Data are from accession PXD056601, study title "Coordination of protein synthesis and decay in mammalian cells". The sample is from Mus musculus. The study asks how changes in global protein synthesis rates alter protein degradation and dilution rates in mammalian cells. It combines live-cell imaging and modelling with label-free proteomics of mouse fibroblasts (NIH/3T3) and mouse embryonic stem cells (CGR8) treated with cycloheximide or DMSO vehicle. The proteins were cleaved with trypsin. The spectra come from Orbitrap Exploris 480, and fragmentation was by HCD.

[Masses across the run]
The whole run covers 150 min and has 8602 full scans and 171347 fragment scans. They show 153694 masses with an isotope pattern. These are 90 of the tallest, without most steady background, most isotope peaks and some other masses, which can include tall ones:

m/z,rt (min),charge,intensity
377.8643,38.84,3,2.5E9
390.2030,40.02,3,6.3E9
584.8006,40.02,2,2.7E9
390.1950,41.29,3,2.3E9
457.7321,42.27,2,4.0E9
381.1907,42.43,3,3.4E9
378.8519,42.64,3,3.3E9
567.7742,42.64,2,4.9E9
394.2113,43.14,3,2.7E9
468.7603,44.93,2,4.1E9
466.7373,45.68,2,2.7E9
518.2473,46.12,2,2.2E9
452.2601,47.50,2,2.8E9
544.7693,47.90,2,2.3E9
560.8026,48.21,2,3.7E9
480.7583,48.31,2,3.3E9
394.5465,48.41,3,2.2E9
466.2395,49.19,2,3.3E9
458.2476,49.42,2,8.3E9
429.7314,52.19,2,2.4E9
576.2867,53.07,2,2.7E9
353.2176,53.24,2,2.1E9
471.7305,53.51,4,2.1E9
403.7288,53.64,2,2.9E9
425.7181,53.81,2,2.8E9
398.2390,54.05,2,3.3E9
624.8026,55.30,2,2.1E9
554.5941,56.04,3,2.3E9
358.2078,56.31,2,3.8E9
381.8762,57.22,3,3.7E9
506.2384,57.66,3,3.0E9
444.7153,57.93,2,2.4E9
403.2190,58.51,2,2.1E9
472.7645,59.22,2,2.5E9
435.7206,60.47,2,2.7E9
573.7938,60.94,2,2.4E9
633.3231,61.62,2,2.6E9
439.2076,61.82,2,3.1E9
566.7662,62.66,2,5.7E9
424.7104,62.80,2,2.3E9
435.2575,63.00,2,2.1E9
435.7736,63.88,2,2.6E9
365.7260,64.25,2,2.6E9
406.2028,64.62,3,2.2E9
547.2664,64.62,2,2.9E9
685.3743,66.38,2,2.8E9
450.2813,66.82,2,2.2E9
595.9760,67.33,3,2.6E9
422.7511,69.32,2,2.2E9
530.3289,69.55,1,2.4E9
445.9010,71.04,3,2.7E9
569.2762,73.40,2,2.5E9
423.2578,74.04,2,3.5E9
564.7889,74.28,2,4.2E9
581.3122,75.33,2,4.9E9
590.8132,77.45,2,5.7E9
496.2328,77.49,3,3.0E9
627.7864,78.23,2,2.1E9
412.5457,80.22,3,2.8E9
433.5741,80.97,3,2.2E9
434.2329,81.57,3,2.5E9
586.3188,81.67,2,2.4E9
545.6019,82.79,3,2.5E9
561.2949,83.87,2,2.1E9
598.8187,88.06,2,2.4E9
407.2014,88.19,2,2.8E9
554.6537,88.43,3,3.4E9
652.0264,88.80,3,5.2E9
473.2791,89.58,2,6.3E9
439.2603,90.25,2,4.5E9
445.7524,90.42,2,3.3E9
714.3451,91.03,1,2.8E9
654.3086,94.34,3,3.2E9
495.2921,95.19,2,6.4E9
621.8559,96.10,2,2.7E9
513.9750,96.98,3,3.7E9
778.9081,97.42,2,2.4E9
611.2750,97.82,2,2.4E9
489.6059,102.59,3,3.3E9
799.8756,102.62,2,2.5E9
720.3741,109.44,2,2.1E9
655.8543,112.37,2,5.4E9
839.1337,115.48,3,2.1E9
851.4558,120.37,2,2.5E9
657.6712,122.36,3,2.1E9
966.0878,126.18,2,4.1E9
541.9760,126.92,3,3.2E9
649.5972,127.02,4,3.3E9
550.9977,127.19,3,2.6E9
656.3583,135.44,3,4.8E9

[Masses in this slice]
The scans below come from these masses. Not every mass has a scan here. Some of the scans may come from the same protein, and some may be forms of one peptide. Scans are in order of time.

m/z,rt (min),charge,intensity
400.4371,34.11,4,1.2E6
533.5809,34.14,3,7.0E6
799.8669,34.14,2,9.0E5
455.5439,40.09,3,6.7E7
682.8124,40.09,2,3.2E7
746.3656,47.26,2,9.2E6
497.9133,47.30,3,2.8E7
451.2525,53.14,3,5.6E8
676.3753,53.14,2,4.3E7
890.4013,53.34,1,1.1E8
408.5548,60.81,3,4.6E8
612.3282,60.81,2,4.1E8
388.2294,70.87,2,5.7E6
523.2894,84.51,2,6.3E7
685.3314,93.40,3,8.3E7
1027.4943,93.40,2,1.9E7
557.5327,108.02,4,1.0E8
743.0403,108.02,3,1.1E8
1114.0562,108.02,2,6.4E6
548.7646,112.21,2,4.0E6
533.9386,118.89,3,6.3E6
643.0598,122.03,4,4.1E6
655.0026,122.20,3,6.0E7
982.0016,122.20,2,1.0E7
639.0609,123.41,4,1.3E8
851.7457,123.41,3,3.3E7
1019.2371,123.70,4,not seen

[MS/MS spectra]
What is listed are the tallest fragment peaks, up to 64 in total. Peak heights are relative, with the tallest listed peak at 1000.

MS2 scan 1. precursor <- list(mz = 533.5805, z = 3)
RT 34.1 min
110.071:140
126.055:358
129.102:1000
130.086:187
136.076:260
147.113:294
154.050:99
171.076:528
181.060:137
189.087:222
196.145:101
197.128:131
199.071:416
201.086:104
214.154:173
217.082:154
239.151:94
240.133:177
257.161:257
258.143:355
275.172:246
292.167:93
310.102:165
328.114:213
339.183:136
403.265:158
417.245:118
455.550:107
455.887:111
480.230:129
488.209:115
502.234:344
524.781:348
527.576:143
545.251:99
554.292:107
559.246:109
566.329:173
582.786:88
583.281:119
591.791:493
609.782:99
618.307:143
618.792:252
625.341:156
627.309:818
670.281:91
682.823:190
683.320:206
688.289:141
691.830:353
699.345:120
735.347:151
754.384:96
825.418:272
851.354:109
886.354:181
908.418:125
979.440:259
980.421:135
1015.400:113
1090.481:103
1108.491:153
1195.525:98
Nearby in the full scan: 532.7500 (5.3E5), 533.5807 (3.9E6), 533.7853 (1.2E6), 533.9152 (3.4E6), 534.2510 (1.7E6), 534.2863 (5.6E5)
Possible peptides:
1) ESEASREDEYKQK (99%)
Protein: Protein phosphatase 1 regulatory subunit 12A (Ppp1r12a, Q9DBR7)
Assignments:
- y1-H2O, 129.102
- y1-NH3, 130.086
- immonium Y, 136.076
- y1, 147.113
- a2, 189.087
- b2-H2O, 199.071
- int EA, 201.086
- b2, 217.082
- y2-H2O, 257.161
- y2-NH3, 258.143
- y2, 275.172
- int YK, 292.167
- b3-H2O, 328.114
- y5-H2O++, 339.183
- y3, 403.265
- int SRED, 488.209
- prec-H2O+++, 527.576
- y4, 566.329
- y9-H2O++, 582.786
- y9-NH3++, 583.281
- y9++, 591.791
- y10-H2O++, 618.307
- y10-NH3++, 618.792
- y10++, 627.309
- y11-H2O++, 682.823
- y11-NH3++, 683.320
- y11++, 691.830
- y12++, 735.347
- b8-H2O, 886.354
- b9-H2O, 1015.400

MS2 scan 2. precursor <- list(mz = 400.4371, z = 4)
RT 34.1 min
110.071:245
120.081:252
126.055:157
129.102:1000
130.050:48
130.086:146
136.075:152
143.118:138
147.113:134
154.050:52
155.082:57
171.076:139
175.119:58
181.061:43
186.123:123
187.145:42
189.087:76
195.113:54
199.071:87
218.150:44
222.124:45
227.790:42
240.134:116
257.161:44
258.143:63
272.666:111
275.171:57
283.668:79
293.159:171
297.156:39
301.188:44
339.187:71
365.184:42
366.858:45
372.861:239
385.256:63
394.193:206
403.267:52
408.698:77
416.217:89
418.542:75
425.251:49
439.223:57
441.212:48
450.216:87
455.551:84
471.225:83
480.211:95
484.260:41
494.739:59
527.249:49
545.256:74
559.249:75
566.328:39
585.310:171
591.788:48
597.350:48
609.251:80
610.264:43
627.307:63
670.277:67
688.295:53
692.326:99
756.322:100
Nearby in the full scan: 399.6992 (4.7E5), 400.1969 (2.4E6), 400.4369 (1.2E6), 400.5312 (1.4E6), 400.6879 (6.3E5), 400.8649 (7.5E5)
Same neutral mass as scan 1, in a different charge state and at about the same time. The peaks in common include that scan's y1, y2, y3, y4, y9++ and y10++.
Possible peptides:
1) ESEASREDEYKQK (99%)
Protein: Protein phosphatase 1 regulatory subunit 12A (Ppp1r12a, Q9DBR7)
Assignments:
- y1-H2O, 129.102
- y1-NH3, 130.086
- immonium Y, 136.075
- y1, 147.113
- a2, 189.087
- b2-H2O, 199.071
- y2-H2O, 257.161
- y2-NH3, 258.143
- y2, 275.171
- y4++, 283.668
- y5-H2O++, 339.187
- y3-H2O, 385.256
- y3, 403.267
- y10+++, 418.542
- y4, 566.328
- y9++, 591.788
- y10++, 627.307

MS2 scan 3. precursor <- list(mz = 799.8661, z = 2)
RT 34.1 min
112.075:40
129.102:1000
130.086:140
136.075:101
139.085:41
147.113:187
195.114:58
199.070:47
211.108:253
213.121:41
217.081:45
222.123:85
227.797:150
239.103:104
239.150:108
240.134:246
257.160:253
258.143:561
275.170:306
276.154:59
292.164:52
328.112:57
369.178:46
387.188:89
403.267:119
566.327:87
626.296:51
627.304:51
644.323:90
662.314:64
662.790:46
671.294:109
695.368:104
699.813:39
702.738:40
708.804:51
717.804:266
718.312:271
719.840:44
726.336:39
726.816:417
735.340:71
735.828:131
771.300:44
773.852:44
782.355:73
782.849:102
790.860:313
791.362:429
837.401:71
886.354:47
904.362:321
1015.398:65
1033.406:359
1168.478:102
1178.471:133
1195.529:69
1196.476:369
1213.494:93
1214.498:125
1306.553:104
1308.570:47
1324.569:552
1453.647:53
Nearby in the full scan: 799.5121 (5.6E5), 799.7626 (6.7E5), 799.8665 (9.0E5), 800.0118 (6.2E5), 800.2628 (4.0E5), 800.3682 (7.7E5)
The same neutral mass as scan 2, in a different charge state and at about the same time. Recurring here: that scan's y1, y2, y3, y4 and y10++.
Possible peptides:
1) ESEASREDEYKQK (99%)
Protein: Protein phosphatase 1 regulatory subunit 12A (Ppp1r12a, Q9DBR7)
Assignments:
- y1-H2O, 129.102
- y1-NH3, 130.086
- immonium Y, 136.075
- y1, 147.113
- b2-H2O, 199.070
- b2, 217.081
- y2-H2O, 257.160
- y2-NH3, 258.143
- y2, 275.170
- int YK, 292.164
- b3-H2O, 328.112
- y3, 403.267
- y4, 566.327
- y10++, 627.304
- b11++, 662.790
- y5, 695.368
- b12-H2O++, 717.804
- b12-NH3++, 718.312
- y12-H2O++, 726.336
- b12++, 726.816
- y12++, 735.340
- prec-H2O++, 790.860
- prec-NH3++, 791.362
- b8-H2O, 886.354
- b8, 904.362
- b9-H2O, 1015.398
- b9, 1033.406
- a10, 1168.478
- b10-H2O, 1178.471
- b10, 1196.476
- b11-H2O, 1306.553
- b11, 1324.569

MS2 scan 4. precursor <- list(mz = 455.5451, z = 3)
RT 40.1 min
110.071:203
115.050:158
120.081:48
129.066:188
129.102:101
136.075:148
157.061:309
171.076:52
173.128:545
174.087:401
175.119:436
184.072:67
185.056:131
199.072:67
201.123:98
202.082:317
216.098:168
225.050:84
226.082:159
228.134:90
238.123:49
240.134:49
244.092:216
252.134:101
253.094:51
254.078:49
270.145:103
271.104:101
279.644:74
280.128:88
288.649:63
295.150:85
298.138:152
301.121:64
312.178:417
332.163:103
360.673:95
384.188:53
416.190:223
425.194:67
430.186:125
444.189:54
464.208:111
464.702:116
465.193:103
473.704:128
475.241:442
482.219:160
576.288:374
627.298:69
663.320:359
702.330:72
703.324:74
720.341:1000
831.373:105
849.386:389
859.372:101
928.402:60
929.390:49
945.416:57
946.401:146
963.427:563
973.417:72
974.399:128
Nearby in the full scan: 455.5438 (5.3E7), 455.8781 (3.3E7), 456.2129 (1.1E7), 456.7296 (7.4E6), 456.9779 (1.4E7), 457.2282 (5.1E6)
Possible peptides:
1) NSSINEGSTYHR (99%)
Protein: Protein phosphatase 1 regulatory subunit 12A (Ppp1r12a, Q9DBR7)
Assignments:
- immonium H, 110.071
- immonium Y, 136.075
- int SI-CO, 173.128
- a2, 174.087
- y1, 175.119
- b2-H2O, 184.072
- b2-NH3, 185.056
- int SI, 201.123
- b2, 202.082
- int NE-CO, 216.098
- int NE-H2O, 226.082
- int IN, 228.134
- y3++, 238.123
- int NE, 244.092
- b3-H2O, 271.104
- y4-H2O++, 279.644
- y4++, 288.649
- y2-NH3, 295.150
- y2, 312.178
- y5++, 332.163
- y6++, 360.673
- b4-H2O, 384.188
- y7-H2O++, 416.190
- y7++, 425.194
- y8-NH3++, 473.704
- y3, 475.241
- y8++, 482.219
- y4, 576.288
- y5, 663.320
- y6-H2O, 702.330
- y6, 720.341
- y7-H2O, 831.373
- y7, 849.386
- y8-H2O, 945.416
- y8-NH3, 946.401
- y8, 963.427

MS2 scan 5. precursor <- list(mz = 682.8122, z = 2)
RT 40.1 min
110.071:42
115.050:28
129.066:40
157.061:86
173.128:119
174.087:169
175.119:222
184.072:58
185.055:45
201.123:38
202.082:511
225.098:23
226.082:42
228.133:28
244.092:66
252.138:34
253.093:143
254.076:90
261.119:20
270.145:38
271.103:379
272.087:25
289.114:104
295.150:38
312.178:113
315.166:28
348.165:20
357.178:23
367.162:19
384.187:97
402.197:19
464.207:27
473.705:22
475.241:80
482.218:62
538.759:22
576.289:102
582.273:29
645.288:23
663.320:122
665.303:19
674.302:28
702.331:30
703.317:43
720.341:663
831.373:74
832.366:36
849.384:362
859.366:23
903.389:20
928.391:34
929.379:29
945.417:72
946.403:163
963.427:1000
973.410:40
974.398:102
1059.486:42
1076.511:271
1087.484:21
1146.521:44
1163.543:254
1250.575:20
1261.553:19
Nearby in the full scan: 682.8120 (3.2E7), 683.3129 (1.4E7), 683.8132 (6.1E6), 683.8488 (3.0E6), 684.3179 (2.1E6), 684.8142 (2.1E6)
Same neutral mass as scan 4, in a different charge state and at about the same time. Shared peaks include scan 4's y2, y3, y4, y5, y6, y7, y8 and y8++.
Possible peptides:
1) NSSINEGSTYHR (99%)
Protein: Protein phosphatase 1 regulatory subunit 12A (Ppp1r12a, Q9DBR7)
Assignments:
- immonium H, 110.071
- int SI-CO, 173.128
- a2, 174.087
- y1, 175.119
- b2-H2O, 184.072
- b2-NH3, 185.055
- int SI, 201.123
- b2, 202.082
- int NE-H2O, 226.082
- int IN, 228.133
- int NE, 244.092
- a3, 261.119
- b3-H2O, 271.103
- b3-NH3, 272.087
- b3, 289.114
- y2-NH3, 295.150
- y2, 312.178
- int SIN, 315.166
- int INE, 357.178
- b4-H2O, 384.187
- b4, 402.197
- y8-NH3++, 473.705
- y3, 475.241
- y8++, 482.218
- y9++, 538.759
- y4, 576.289
- y10++, 582.273
- b6, 645.288
- y5, 663.320
- prec-NH3++, 674.302
- y6-H2O, 702.331
- y6-NH3, 703.317
- y6, 720.341
- y7-H2O, 831.373
- y7, 849.384
- y8-H2O, 945.417
- y8-NH3, 946.403
- y8, 963.427
- y9-NH3, 1059.486
- y9, 1076.511
- y10-NH3, 1146.521
- y10, 1163.543
- y11, 1250.575

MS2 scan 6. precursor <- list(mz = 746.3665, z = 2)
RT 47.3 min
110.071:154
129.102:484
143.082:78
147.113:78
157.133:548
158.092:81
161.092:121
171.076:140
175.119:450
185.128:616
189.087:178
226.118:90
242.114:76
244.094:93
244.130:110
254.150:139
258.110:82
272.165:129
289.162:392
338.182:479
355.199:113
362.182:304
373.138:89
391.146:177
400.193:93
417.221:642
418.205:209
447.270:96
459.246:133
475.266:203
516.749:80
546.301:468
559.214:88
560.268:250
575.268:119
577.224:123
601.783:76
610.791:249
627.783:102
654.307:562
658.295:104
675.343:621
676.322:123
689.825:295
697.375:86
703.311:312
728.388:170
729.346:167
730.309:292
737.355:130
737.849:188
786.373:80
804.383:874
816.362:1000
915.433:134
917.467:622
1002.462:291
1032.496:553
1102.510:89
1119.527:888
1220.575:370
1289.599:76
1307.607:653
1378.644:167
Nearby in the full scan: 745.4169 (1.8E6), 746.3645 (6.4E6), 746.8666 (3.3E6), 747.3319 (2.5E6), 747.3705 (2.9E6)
Possible peptides:
1) LASTSDIEEKENR (99%)
Protein: Protein phosphatase 1 regulatory subunit 12A (Ppp1r12a, Q9DBR7)
Assignments:
- a2, 157.133
- y1-NH3, 158.092
- int ST-CO, 161.092
- int ST-H2O, 171.076
- y1, 175.119
- b2, 185.128
- int ST, 189.087
- int EN, 244.094
- b3-H2O, 254.150
- y2, 289.162
- b4-H2O, 355.199
- int STSD, 391.146
- y3-H2O, 400.193
- y3, 418.205
- y8++, 516.749
- y4, 546.301
- y9++, 560.268
- b6, 575.268
- y10-H2O++, 601.783
- y10++, 610.791
- y11++, 654.307
- y5, 675.343
- y12++, 689.825
- prec-NH3++, 737.849
- y6-H2O, 786.373
- y6, 804.383
- y7, 917.467
- y8, 1032.496
- y9-NH3, 1102.510
- y9, 1119.527
- y10, 1220.575
- y11-H2O, 1289.599
- y11, 1307.607
- y12, 1378.644

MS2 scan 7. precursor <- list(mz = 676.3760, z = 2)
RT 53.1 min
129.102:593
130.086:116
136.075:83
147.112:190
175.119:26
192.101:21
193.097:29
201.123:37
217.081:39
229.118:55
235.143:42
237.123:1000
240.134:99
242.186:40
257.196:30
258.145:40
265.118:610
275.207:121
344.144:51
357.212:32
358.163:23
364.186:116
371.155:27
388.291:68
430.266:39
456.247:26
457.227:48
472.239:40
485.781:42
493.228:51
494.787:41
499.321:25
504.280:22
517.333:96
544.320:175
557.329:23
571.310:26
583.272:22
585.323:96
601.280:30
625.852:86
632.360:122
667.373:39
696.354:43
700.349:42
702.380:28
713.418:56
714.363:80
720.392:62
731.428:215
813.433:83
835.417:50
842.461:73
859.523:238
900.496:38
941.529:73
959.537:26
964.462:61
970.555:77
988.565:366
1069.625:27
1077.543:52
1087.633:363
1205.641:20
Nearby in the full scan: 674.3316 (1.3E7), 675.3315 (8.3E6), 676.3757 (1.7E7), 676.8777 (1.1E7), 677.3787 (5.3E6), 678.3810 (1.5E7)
Possible peptides:
1) TYVEKVDELKK (99%)
Protein: Acyl-CoA-binding protein (Dbi, P31786)
Assignments:
- y1-H2O, 129.102
- y1-NH3, 130.086
- immonium Y, 136.075
- y1, 147.112
- int VE-CO, 201.123
- int VE, 229.118
- a2, 237.123
- int EK-H2O, 240.134
- int LK, 242.186
- y2-H2O, 257.196
- int EK, 258.145
- b2, 265.118
- y2, 275.207
- int VDE, 344.144
- y6-H2O++, 357.212
- int DEL, 358.163
- b3, 364.186
- y3, 388.291
- y7++, 430.266
- int VDEL, 457.227
- int EKVD, 472.239
- y8-H2O++, 485.781
- b4, 493.228
- y8++, 494.787
- y4-H2O, 499.321
- y4, 517.333
- y9++, 544.320
- y10++, 625.852
- y5, 632.360
- prec-H2O++, 667.373
- b6-H2O, 702.380
- y6-H2O, 713.418
- b6, 720.392
- y6, 731.428
- b7, 835.417
- y7, 859.523
- b8, 964.462
- y8-H2O, 970.555
- y8, 988.565
- y9-H2O, 1069.625
- b9, 1077.543
- y9, 1087.633
- b10, 1205.641

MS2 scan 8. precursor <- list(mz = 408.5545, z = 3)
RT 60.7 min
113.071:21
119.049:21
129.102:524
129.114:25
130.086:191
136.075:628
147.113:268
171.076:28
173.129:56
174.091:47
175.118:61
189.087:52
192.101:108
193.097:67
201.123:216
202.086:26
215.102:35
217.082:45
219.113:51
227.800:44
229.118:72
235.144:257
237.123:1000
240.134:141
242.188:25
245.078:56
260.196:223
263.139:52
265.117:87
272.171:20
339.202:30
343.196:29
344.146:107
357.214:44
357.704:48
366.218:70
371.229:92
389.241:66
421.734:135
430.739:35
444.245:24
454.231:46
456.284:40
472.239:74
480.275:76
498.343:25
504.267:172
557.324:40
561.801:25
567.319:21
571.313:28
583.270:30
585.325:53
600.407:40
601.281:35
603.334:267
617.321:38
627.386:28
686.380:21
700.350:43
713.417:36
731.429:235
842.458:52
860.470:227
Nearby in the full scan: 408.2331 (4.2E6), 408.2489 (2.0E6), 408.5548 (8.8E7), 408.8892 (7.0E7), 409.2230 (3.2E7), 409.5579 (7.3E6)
Compared with scan 7, this peptide measures about 128.10 Da lighter. Shared peaks include that scan's b2 and y1. Shifted by that mass: that scan's y3 to 260.196 (y2 here), y4 to 389.241 (y3 here), y5 to 504.267 (y4 here), y6 to 603.334 (y5 here), y7 to 731.429 (y6 here).
Possible peptides:
1) TYVEKVDELK (99%)
Protein: Acyl-CoA-binding protein (Dbi, P31786)
Assignments:
- y1-H2O, 129.102
- y1-NH3, 130.086
- immonium Y, 136.075
- y1, 147.113
- int VE-CO, 201.123
- int VD, 215.102
- int DE-CO, 217.082
- int VE, 229.118
- int YV-CO, 235.144
- a2, 237.123
- y2-H2O, 242.188
- int DE, 245.078
- y2, 260.196
- int YV, 263.139
- b2, 265.117
- int KVD, 343.196
- int VDE, 344.146
- y6-H2O++, 357.214
- y6-NH3++, 357.704
- y6++, 366.218
- y3-H2O, 371.229
- y3, 389.241
- y7-H2O++, 421.734
- y7++, 430.739
- int VEKV, 456.284
- int EKVD, 472.239
- y8++, 480.275
- y4, 504.267
- y9++, 561.801
- y5-H2O, 585.325
- y5, 603.334
- y6-H2O, 713.417
- y6, 731.429
- y7-H2O, 842.458
- y7, 860.470

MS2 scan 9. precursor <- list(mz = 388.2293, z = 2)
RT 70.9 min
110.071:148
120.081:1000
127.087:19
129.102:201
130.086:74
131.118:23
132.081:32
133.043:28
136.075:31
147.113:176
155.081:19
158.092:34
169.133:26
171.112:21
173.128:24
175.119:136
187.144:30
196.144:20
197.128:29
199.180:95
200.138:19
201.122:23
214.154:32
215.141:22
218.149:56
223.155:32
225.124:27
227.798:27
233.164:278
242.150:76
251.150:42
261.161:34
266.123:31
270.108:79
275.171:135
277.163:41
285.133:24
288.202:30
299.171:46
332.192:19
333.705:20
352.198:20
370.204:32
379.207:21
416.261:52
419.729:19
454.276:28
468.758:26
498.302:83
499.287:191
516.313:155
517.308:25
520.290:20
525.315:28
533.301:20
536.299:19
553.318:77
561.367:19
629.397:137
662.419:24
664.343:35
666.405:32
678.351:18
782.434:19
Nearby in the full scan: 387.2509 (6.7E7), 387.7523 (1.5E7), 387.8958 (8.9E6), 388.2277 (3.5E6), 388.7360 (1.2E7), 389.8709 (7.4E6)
Possible peptides: none found

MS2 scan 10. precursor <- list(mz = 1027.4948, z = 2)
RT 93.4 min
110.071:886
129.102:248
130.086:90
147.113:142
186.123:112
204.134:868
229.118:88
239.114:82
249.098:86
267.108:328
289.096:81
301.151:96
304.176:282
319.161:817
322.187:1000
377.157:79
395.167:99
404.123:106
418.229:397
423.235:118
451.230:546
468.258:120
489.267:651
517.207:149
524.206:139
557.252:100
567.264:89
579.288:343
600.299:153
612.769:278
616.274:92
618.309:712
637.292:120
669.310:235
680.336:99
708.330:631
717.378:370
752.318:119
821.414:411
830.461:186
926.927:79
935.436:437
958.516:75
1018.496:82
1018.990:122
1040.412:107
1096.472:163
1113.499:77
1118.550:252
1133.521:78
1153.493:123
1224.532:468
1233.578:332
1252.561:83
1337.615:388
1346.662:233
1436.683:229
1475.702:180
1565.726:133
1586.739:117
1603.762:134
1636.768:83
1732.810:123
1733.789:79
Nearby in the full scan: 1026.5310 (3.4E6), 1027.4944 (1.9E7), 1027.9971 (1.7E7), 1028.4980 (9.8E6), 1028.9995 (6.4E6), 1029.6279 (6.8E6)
Possible peptides:
1) ALHEQEIDC[+57.0215]QLVEAVDGK (99%)
Protein: Procollagen galactosyltransferase 1 (Colgalt1, Q8K297)
Assignments:
- immonium H, 110.071
- y1-H2O, 129.102
- y1-NH3, 130.086
- y1, 147.113
- y2-H2O, 186.123
- y2, 204.134
- int ID, 229.118
- int HE-CO, 239.114
- int HE-H2O, 249.098
- int HE, 267.108
- int C[+57.0215]Q, 289.096
- y3-H2O, 301.151
- b3-H2O, 304.176
- y3, 319.161
- b3, 322.187
- int HEQ-H2O, 377.157
- int HEQ, 395.167
- int DC[+57.0215]Q, 404.123
- y4, 418.229
- a4, 423.235
- b4, 451.230
- y5, 489.267
- int IDC[+57.0215]Q, 517.207
- int HEQE, 524.206
- b5, 579.288
- y6-H2O, 600.299
- b10++, 612.769
- y6, 618.309
- b11++, 669.310
- a6, 680.336
- b6, 708.330
- y7, 717.378
- b7, 821.414
- y8, 830.461
- y16-NH3++, 926.927
- y16++, 935.436
- y9, 958.516
- prec-H2O++, 1018.496
- prec-NH3++, 1018.990
- b9, 1096.472
- y10, 1118.550
- b10, 1224.532
- y11, 1233.578
- b11, 1337.615
- y12, 1346.662
- b12, 1436.683
- y13, 1475.702
- b13, 1565.726
- y14-NH3, 1586.739
- y14, 1603.762
- b14, 1636.768
- y15, 1732.810

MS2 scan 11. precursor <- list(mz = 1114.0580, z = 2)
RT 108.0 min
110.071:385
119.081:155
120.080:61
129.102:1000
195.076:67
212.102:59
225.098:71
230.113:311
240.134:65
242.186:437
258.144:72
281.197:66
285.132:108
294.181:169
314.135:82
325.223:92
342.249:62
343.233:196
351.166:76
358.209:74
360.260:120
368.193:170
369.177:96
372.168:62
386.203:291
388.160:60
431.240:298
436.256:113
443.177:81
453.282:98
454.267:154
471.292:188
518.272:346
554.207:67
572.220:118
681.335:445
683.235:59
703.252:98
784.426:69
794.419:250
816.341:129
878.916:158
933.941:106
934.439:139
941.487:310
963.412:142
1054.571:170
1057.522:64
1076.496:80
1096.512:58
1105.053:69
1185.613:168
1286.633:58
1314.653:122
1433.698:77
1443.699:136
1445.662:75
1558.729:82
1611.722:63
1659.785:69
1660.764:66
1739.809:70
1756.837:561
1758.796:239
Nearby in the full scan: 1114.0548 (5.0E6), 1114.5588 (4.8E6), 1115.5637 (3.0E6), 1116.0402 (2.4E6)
Possible peptides:
1) LKTQPTDEEMLFIYSHFK (99%)
Protein: Acyl-CoA-binding protein (Dbi, P31786)
Assignments:
- immonium H, 110.071
- immonium F, 120.080
- y1-H2O, 129.102
- int TQ-H2O, 212.102
- int SH, 225.098
- int TQ, 230.113
- b2, 242.186
- int HF, 285.132
- y2, 294.181
- int PTD, 314.135
- b3-H2O, 325.223
- b3, 343.233
- int KTQ, 358.209
- int SHF, 372.168
- int YSH, 388.160
- y3, 431.240
- int PTDE, 443.177
- b4-H2O, 453.282
- b4-NH3, 454.267
- b4, 471.292
- y4, 518.272
- int PTDEE, 572.220
- y5, 681.335
- b7, 784.426
- y6, 794.419
- y14++, 878.916
- y15-H2O++, 933.941
- y15-NH3++, 934.439
- y7, 941.487
- y8, 1054.571
- y17++, 1057.522
- prec-H2O++, 1105.053
- y9, 1185.613
- b11, 1286.633
- y10, 1314.653
- b12, 1433.698
- y11, 1443.699
- y12, 1558.729
- y13, 1659.785
- y14-NH3, 1739.809
- y14, 1756.837

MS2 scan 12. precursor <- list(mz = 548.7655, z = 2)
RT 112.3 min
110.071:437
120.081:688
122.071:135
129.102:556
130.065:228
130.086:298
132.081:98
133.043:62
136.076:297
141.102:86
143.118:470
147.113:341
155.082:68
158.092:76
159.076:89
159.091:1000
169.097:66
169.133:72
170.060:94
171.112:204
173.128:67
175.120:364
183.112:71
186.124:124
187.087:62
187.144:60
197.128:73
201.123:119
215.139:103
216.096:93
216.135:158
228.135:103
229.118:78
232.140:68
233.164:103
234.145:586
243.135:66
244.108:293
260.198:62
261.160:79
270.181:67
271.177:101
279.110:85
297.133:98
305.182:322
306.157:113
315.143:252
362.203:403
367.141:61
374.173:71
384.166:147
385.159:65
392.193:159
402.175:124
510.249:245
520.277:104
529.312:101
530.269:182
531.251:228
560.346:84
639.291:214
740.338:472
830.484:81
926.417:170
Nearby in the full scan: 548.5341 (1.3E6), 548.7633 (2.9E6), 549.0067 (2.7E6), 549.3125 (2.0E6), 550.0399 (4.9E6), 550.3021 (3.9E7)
Possible peptides:
1) GLWTEFMGR (99%)
Protein: Pyridoxal phosphate phosphatase PHOSPHO2 (Phospho2, Q9D9M5)
Assignments:
- immonium F, 120.081
- a2, 143.118
- y1-NH3, 158.092
- immonium W, 159.091
- b2, 171.112
- y1, 175.120
- y2, 232.140
- y4, 510.249
- y5, 639.291
- y6, 740.338
- y7, 926.417

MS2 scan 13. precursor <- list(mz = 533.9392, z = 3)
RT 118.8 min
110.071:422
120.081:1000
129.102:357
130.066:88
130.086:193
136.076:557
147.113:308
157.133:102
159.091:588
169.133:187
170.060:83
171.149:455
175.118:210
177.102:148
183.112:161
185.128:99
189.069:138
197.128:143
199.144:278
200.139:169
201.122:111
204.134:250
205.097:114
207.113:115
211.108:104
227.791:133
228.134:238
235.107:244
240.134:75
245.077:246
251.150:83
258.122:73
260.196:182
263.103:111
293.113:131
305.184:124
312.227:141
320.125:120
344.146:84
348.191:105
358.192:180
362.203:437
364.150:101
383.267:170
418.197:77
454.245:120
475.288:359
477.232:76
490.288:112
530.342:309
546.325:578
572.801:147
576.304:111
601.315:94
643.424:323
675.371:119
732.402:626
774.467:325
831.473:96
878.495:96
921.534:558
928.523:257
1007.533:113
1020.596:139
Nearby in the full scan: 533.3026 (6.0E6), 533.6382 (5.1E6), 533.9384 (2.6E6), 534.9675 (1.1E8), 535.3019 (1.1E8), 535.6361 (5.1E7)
Possible peptides:
1) MGFDEVFMINLKR (99%)
Protein: Procollagen galactosyltransferase 1 (Colgalt1, Q8K297)
Assignments:
- immonium F, 120.081
- y1, 175.118
- b2, 189.069
- y3-NH3++, 200.139
- int GFD, 320.125
- int DEV, 344.146
- y4, 530.342
- y5, 643.424
- y6, 774.467
- y7, 921.534
- y8, 1020.596

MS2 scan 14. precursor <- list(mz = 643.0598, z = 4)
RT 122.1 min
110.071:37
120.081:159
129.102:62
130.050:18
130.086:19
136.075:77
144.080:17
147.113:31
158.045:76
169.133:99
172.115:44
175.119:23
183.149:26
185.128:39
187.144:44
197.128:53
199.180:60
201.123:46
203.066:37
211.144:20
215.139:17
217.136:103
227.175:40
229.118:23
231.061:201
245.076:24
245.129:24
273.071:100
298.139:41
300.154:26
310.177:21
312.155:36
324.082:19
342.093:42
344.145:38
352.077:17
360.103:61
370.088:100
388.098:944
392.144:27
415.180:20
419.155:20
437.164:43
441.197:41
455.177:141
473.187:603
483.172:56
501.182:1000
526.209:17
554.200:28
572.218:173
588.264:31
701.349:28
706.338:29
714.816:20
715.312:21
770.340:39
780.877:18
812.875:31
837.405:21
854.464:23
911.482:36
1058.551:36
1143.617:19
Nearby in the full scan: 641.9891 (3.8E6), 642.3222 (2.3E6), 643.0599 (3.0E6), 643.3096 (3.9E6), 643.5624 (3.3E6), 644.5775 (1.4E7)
Possible peptides:
1) MLPVDEFLPVMFDKHPM[+15.9949]SEYK (85%)
Protein: Procollagen galactosyltransferase 1 (Colgalt1, Q8K297)
Assignments:
- immonium H, 110.071
- immonium F, 120.081
- y1-H2O, 129.102
- y1-NH3, 130.086
- immonium Y, 136.075
- y1, 147.113
- a2, 217.136
- b2, 245.129
- y2, 310.177
- y6-CH4SO, 706.338
- y11++, 714.816
- y11++ isotope, 715.312
- y6, 770.340
- y13-CH4SO++, 780.877
- y13++, 812.875

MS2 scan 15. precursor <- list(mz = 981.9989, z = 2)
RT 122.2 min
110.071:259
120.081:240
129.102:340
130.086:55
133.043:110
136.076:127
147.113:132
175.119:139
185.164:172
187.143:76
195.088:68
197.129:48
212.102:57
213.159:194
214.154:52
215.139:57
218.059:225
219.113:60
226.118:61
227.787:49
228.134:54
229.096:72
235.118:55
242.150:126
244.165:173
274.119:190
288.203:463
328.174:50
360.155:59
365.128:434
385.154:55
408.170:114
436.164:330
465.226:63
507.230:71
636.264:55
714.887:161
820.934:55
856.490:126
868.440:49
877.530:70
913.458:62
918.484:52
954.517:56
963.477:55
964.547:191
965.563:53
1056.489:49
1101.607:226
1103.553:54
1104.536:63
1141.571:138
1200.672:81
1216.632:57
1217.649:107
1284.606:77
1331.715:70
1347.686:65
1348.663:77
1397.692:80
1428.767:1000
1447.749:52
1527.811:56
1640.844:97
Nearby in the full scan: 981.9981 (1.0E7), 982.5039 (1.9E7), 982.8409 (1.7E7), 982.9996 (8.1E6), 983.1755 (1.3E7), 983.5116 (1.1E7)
Possible peptides:
1) GC[+57.0215]FAVPMVHSTFLIDLR (99%)
Protein: Procollagen galactosyltransferase 1 (Colgalt1, Q8K297)
Assignments:
- immonium H, 110.071
- immonium F, 120.081
- immonium C(cam), 133.043
- y1, 175.119
- int VP, 197.129
- b2, 218.059
- int FA, 219.113
- y2, 288.203
- b3, 365.128
- a4, 408.170
- b4, 436.164
- int PMVH, 465.226
- y12++, 714.887
- y8, 964.547
- y9, 1101.607
- y10, 1200.672
- y11, 1331.715
- y12, 1428.767

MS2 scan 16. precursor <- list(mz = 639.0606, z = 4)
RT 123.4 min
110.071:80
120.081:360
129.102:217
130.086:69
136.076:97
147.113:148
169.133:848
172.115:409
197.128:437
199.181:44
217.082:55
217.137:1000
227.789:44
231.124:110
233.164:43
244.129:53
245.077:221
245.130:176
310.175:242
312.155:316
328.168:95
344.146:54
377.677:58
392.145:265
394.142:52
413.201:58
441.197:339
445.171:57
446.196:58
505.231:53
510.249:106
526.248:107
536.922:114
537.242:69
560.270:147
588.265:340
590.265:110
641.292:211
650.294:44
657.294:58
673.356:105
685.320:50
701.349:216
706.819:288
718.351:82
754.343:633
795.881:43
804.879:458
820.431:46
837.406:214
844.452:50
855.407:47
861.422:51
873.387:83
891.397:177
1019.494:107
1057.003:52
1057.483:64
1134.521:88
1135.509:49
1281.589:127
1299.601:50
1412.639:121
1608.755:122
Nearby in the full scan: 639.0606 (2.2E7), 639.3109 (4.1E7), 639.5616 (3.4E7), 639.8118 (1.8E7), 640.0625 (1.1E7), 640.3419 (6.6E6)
Relative to scan 14, this peptide measures about 16.00 Da lighter. Recurring here: scan 14's b2, y1 and y2. Shifted by that mass, divided by the ion's charge: that scan's y6 to 754.343, y11++ to 706.819, y13++ to 804.879.
Possible peptides:
1) MLPVDEFLPVMFDKHPMSEYK (99%)
Protein: Procollagen galactosyltransferase 1 (Colgalt1, Q8K297)
Assignments:
- immonium H, 110.071
- immonium F, 120.081
- y1-H2O, 129.102
- y1-NH3, 130.086
- immonium Y, 136.076
- y1, 147.113
- int PV-CO, 169.133
- int PV, 197.128
- int SE, 217.082
- a2, 217.137
- int DK, 244.129
- int DE, 245.077
- b2, 245.130
- y2, 310.175
- int PVD, 312.155
- int PVM, 328.168
- int VDE, 344.146
- y6++, 377.677
- int DEF, 392.145
- int MFD, 394.142
- int PVDE, 441.197
- int PMSE, 445.171
- y7++, 446.196
- int DEFL, 505.231
- y8++, 510.249
- y4, 526.248
- y13+++, 536.922
- int PVDEF, 588.265
- int PVMFD, 590.265
- y10++, 641.292
- y5, 657.294
- b6, 685.320
- int PVDEFL, 701.349
- y11++, 706.819
- y6, 754.343
- y13-H2O++, 795.881
- y13++, 804.879
- y14++, 861.422
- y7-H2O, 873.387
- y7, 891.397
- y8, 1019.494
- y17++, 1057.003
- y9, 1134.521
- y10, 1281.589
- y11, 1412.639
- y13, 1608.755

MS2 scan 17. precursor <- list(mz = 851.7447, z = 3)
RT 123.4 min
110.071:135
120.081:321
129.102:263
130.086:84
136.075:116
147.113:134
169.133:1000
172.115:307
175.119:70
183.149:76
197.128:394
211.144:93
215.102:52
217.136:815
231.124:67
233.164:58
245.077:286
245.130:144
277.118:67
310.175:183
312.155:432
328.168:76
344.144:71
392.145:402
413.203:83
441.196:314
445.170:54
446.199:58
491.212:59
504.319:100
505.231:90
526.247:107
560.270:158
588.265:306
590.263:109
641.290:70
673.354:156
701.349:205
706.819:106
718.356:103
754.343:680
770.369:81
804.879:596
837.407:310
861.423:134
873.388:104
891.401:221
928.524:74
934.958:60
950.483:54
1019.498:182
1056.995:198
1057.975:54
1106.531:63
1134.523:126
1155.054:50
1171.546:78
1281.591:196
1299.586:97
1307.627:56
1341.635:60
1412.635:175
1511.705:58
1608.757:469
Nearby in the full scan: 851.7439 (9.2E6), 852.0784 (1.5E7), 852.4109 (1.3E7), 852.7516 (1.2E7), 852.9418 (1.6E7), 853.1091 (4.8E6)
The same neutral mass as scan 16, at another charge and at about the same time. Shared peaks include that scan's y9, y10, y11, y11++, y13, y13++, y14++ and y17++.
Possible peptides:
1) MLPVDEFLPVMFDKHPMSEYK (99%)
Protein: Procollagen galactosyltransferase 1 (Colgalt1, Q8K297)
Assignments:
- immonium H, 110.071
- immonium F, 120.081
- y1-H2O, 129.102
- y1-NH3, 130.086
- immonium Y, 136.075
- y1, 147.113
- int PV-CO, 169.133
- int LP-CO, 183.149
- int PV, 197.128
- int LP, 211.144
- int VD, 215.102
- a2, 217.136
- int DE, 245.077
- b2, 245.130
- int EF, 277.118
- y2, 310.175
- int PVD, 312.155
- int PVM, 328.168
- int VDE, 344.144
- int DEF, 392.145
- int PVDE, 441.196
- y7++, 446.199
- int VDEF, 491.212
- int DEFL, 505.231
- y4, 526.247
- int PVDEF, 588.265
- int PVMFD, 590.263
- int PVDEFL, 701.349
- y11++, 706.819
- int PVMFDK, 718.356
- y6, 754.343
- y19+++, 770.369
- y13++, 804.879
- y14++, 861.423
- y7-H2O, 873.388
- y7, 891.401
- y15++, 934.958
- y8, 1019.498
- y17++, 1056.995
- y18++, 1106.531
- y9, 1134.523
- y19++, 1155.054
- y10, 1281.591
- y11, 1412.635
- y12, 1511.705
- y13, 1608.757

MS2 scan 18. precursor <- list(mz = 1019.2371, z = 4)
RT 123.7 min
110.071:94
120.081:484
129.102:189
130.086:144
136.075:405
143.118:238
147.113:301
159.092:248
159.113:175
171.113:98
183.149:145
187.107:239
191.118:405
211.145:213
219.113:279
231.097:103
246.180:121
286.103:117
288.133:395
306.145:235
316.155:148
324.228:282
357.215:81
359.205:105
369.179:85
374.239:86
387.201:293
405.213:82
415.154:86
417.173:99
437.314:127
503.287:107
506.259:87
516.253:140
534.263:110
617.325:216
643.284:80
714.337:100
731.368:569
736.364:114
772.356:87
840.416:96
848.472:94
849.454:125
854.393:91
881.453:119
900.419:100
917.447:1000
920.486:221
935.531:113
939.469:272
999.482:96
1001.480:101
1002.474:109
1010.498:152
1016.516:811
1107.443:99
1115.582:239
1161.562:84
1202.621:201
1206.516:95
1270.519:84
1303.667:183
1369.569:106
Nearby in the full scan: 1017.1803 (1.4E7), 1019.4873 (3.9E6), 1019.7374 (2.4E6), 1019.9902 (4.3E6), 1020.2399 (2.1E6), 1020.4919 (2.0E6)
Possible peptides:
1) AFSVEPLLIYPTHYTGDDGYVSDTETSVVWNNEQVK (90%)
Protein: Procollagen galactosyltransferase 1 (Colgalt1, Q8K297)
Assignments:
- immonium H, 110.071
- immonium F, 120.081
- y1-H2O, 129.102
- y1-NH3, 130.086
- immonium Y, 136.075
- y1, 147.113
- immonium W, 159.092
- int SV-CO, 159.113
- int PL-CO, 183.149
- int SV, 187.107
- a2, 191.118
- int PL, 211.145
- b2, 219.113
- int TE, 231.097
- y2, 246.180
- b3-H2O, 288.133
- b3, 306.145
- int PLL, 324.228
- y3-NH3, 357.215
- y3, 374.239
- b4-H2O, 387.201
- b4, 405.213
- int PLLI, 437.314
- y4, 503.287
- y5, 617.325
- y6-NH3, 714.337
- y6, 731.368
- y7-NH3, 900.419
- y7, 917.447
- y17++, 999.482
- b18-H2O++, 1001.480
- b18++, 1010.498
- y8, 1016.516
- y9, 1115.582
- y10, 1202.621
- y11, 1303.667

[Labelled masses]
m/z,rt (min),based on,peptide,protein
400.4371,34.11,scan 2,ESEASREDEYKQK,Ppp1r12a
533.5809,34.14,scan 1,ESEASREDEYKQK,Ppp1r12a
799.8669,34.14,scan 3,ESEASREDEYKQK,Ppp1r12a
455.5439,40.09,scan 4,NSSINEGSTYHR,Ppp1r12a
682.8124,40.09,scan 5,NSSINEGSTYHR,Ppp1r12a
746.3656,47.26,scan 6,LASTSDIEEKENR,Ppp1r12a
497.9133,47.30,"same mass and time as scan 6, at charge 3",LASTSDIEEKENR,Ppp1r12a
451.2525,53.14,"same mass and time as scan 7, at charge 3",TYVEKVDELKK,Dbi
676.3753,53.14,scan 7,TYVEKVDELKK,Dbi
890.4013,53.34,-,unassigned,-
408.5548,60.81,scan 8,TYVEKVDELK,Dbi
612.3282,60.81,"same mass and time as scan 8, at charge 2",TYVEKVDELK,Dbi
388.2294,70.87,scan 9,unassigned,-
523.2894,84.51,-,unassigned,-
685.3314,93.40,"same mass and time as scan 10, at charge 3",ALHEQEIDC[+57.0215]QLVEAVDGK,Colgalt1
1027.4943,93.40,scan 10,ALHEQEIDC[+57.0215]QLVEAVDGK,Colgalt1
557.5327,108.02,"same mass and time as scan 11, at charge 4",LKTQPTDEEMLFIYSHFK,Dbi
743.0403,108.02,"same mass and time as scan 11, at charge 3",LKTQPTDEEMLFIYSHFK,Dbi
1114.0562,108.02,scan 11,LKTQPTDEEMLFIYSHFK,Dbi
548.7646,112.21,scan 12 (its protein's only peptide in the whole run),GLWTEFMGR,Phospho2 (rests on one peptide)
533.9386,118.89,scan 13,MGFDEVFMINLKR,Colgalt1
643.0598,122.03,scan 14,MLPVDEFLPVMFDKHPM[+15.9949]SEYK,Colgalt1
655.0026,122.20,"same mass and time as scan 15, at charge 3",GC[+57.0215]FAVPMVHSTFLIDLR,Colgalt1
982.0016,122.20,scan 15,GC[+57.0215]FAVPMVHSTFLIDLR,Colgalt1
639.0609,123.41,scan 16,MLPVDEFLPVMFDKHPMSEYK,Colgalt1
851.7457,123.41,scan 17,MLPVDEFLPVMFDKHPMSEYK,Colgalt1
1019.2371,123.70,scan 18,AFSVEPLLIYPTHYTGDDGYVSDTETSVVWNNEQVK,Colgalt1

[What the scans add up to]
- Scans 1, 2, 3, 4, 5 and 6: 3 peptides of Protein phosphatase 1 regulatory subunit 12A (Ppp1r12a, Q9DBR7). These scans cover residues 505-517, 540-551 and 743-755 of its 1029 residues.
- Scans 7, 8 and 11: 3 peptides of Acyl-CoA-binding protein (Dbi, P31786). These scans cover residues 16-33 and 73-83 of its 87 residues.
- Scans 10, 13, 14, 15, 16, 17 and 18: 5 peptides of Procollagen galactosyltransferase 1 (Colgalt1, Q8K297). These scans cover residues 222-238, 333-345, 356-373, 513-533 and 543-578 of its 617 residues.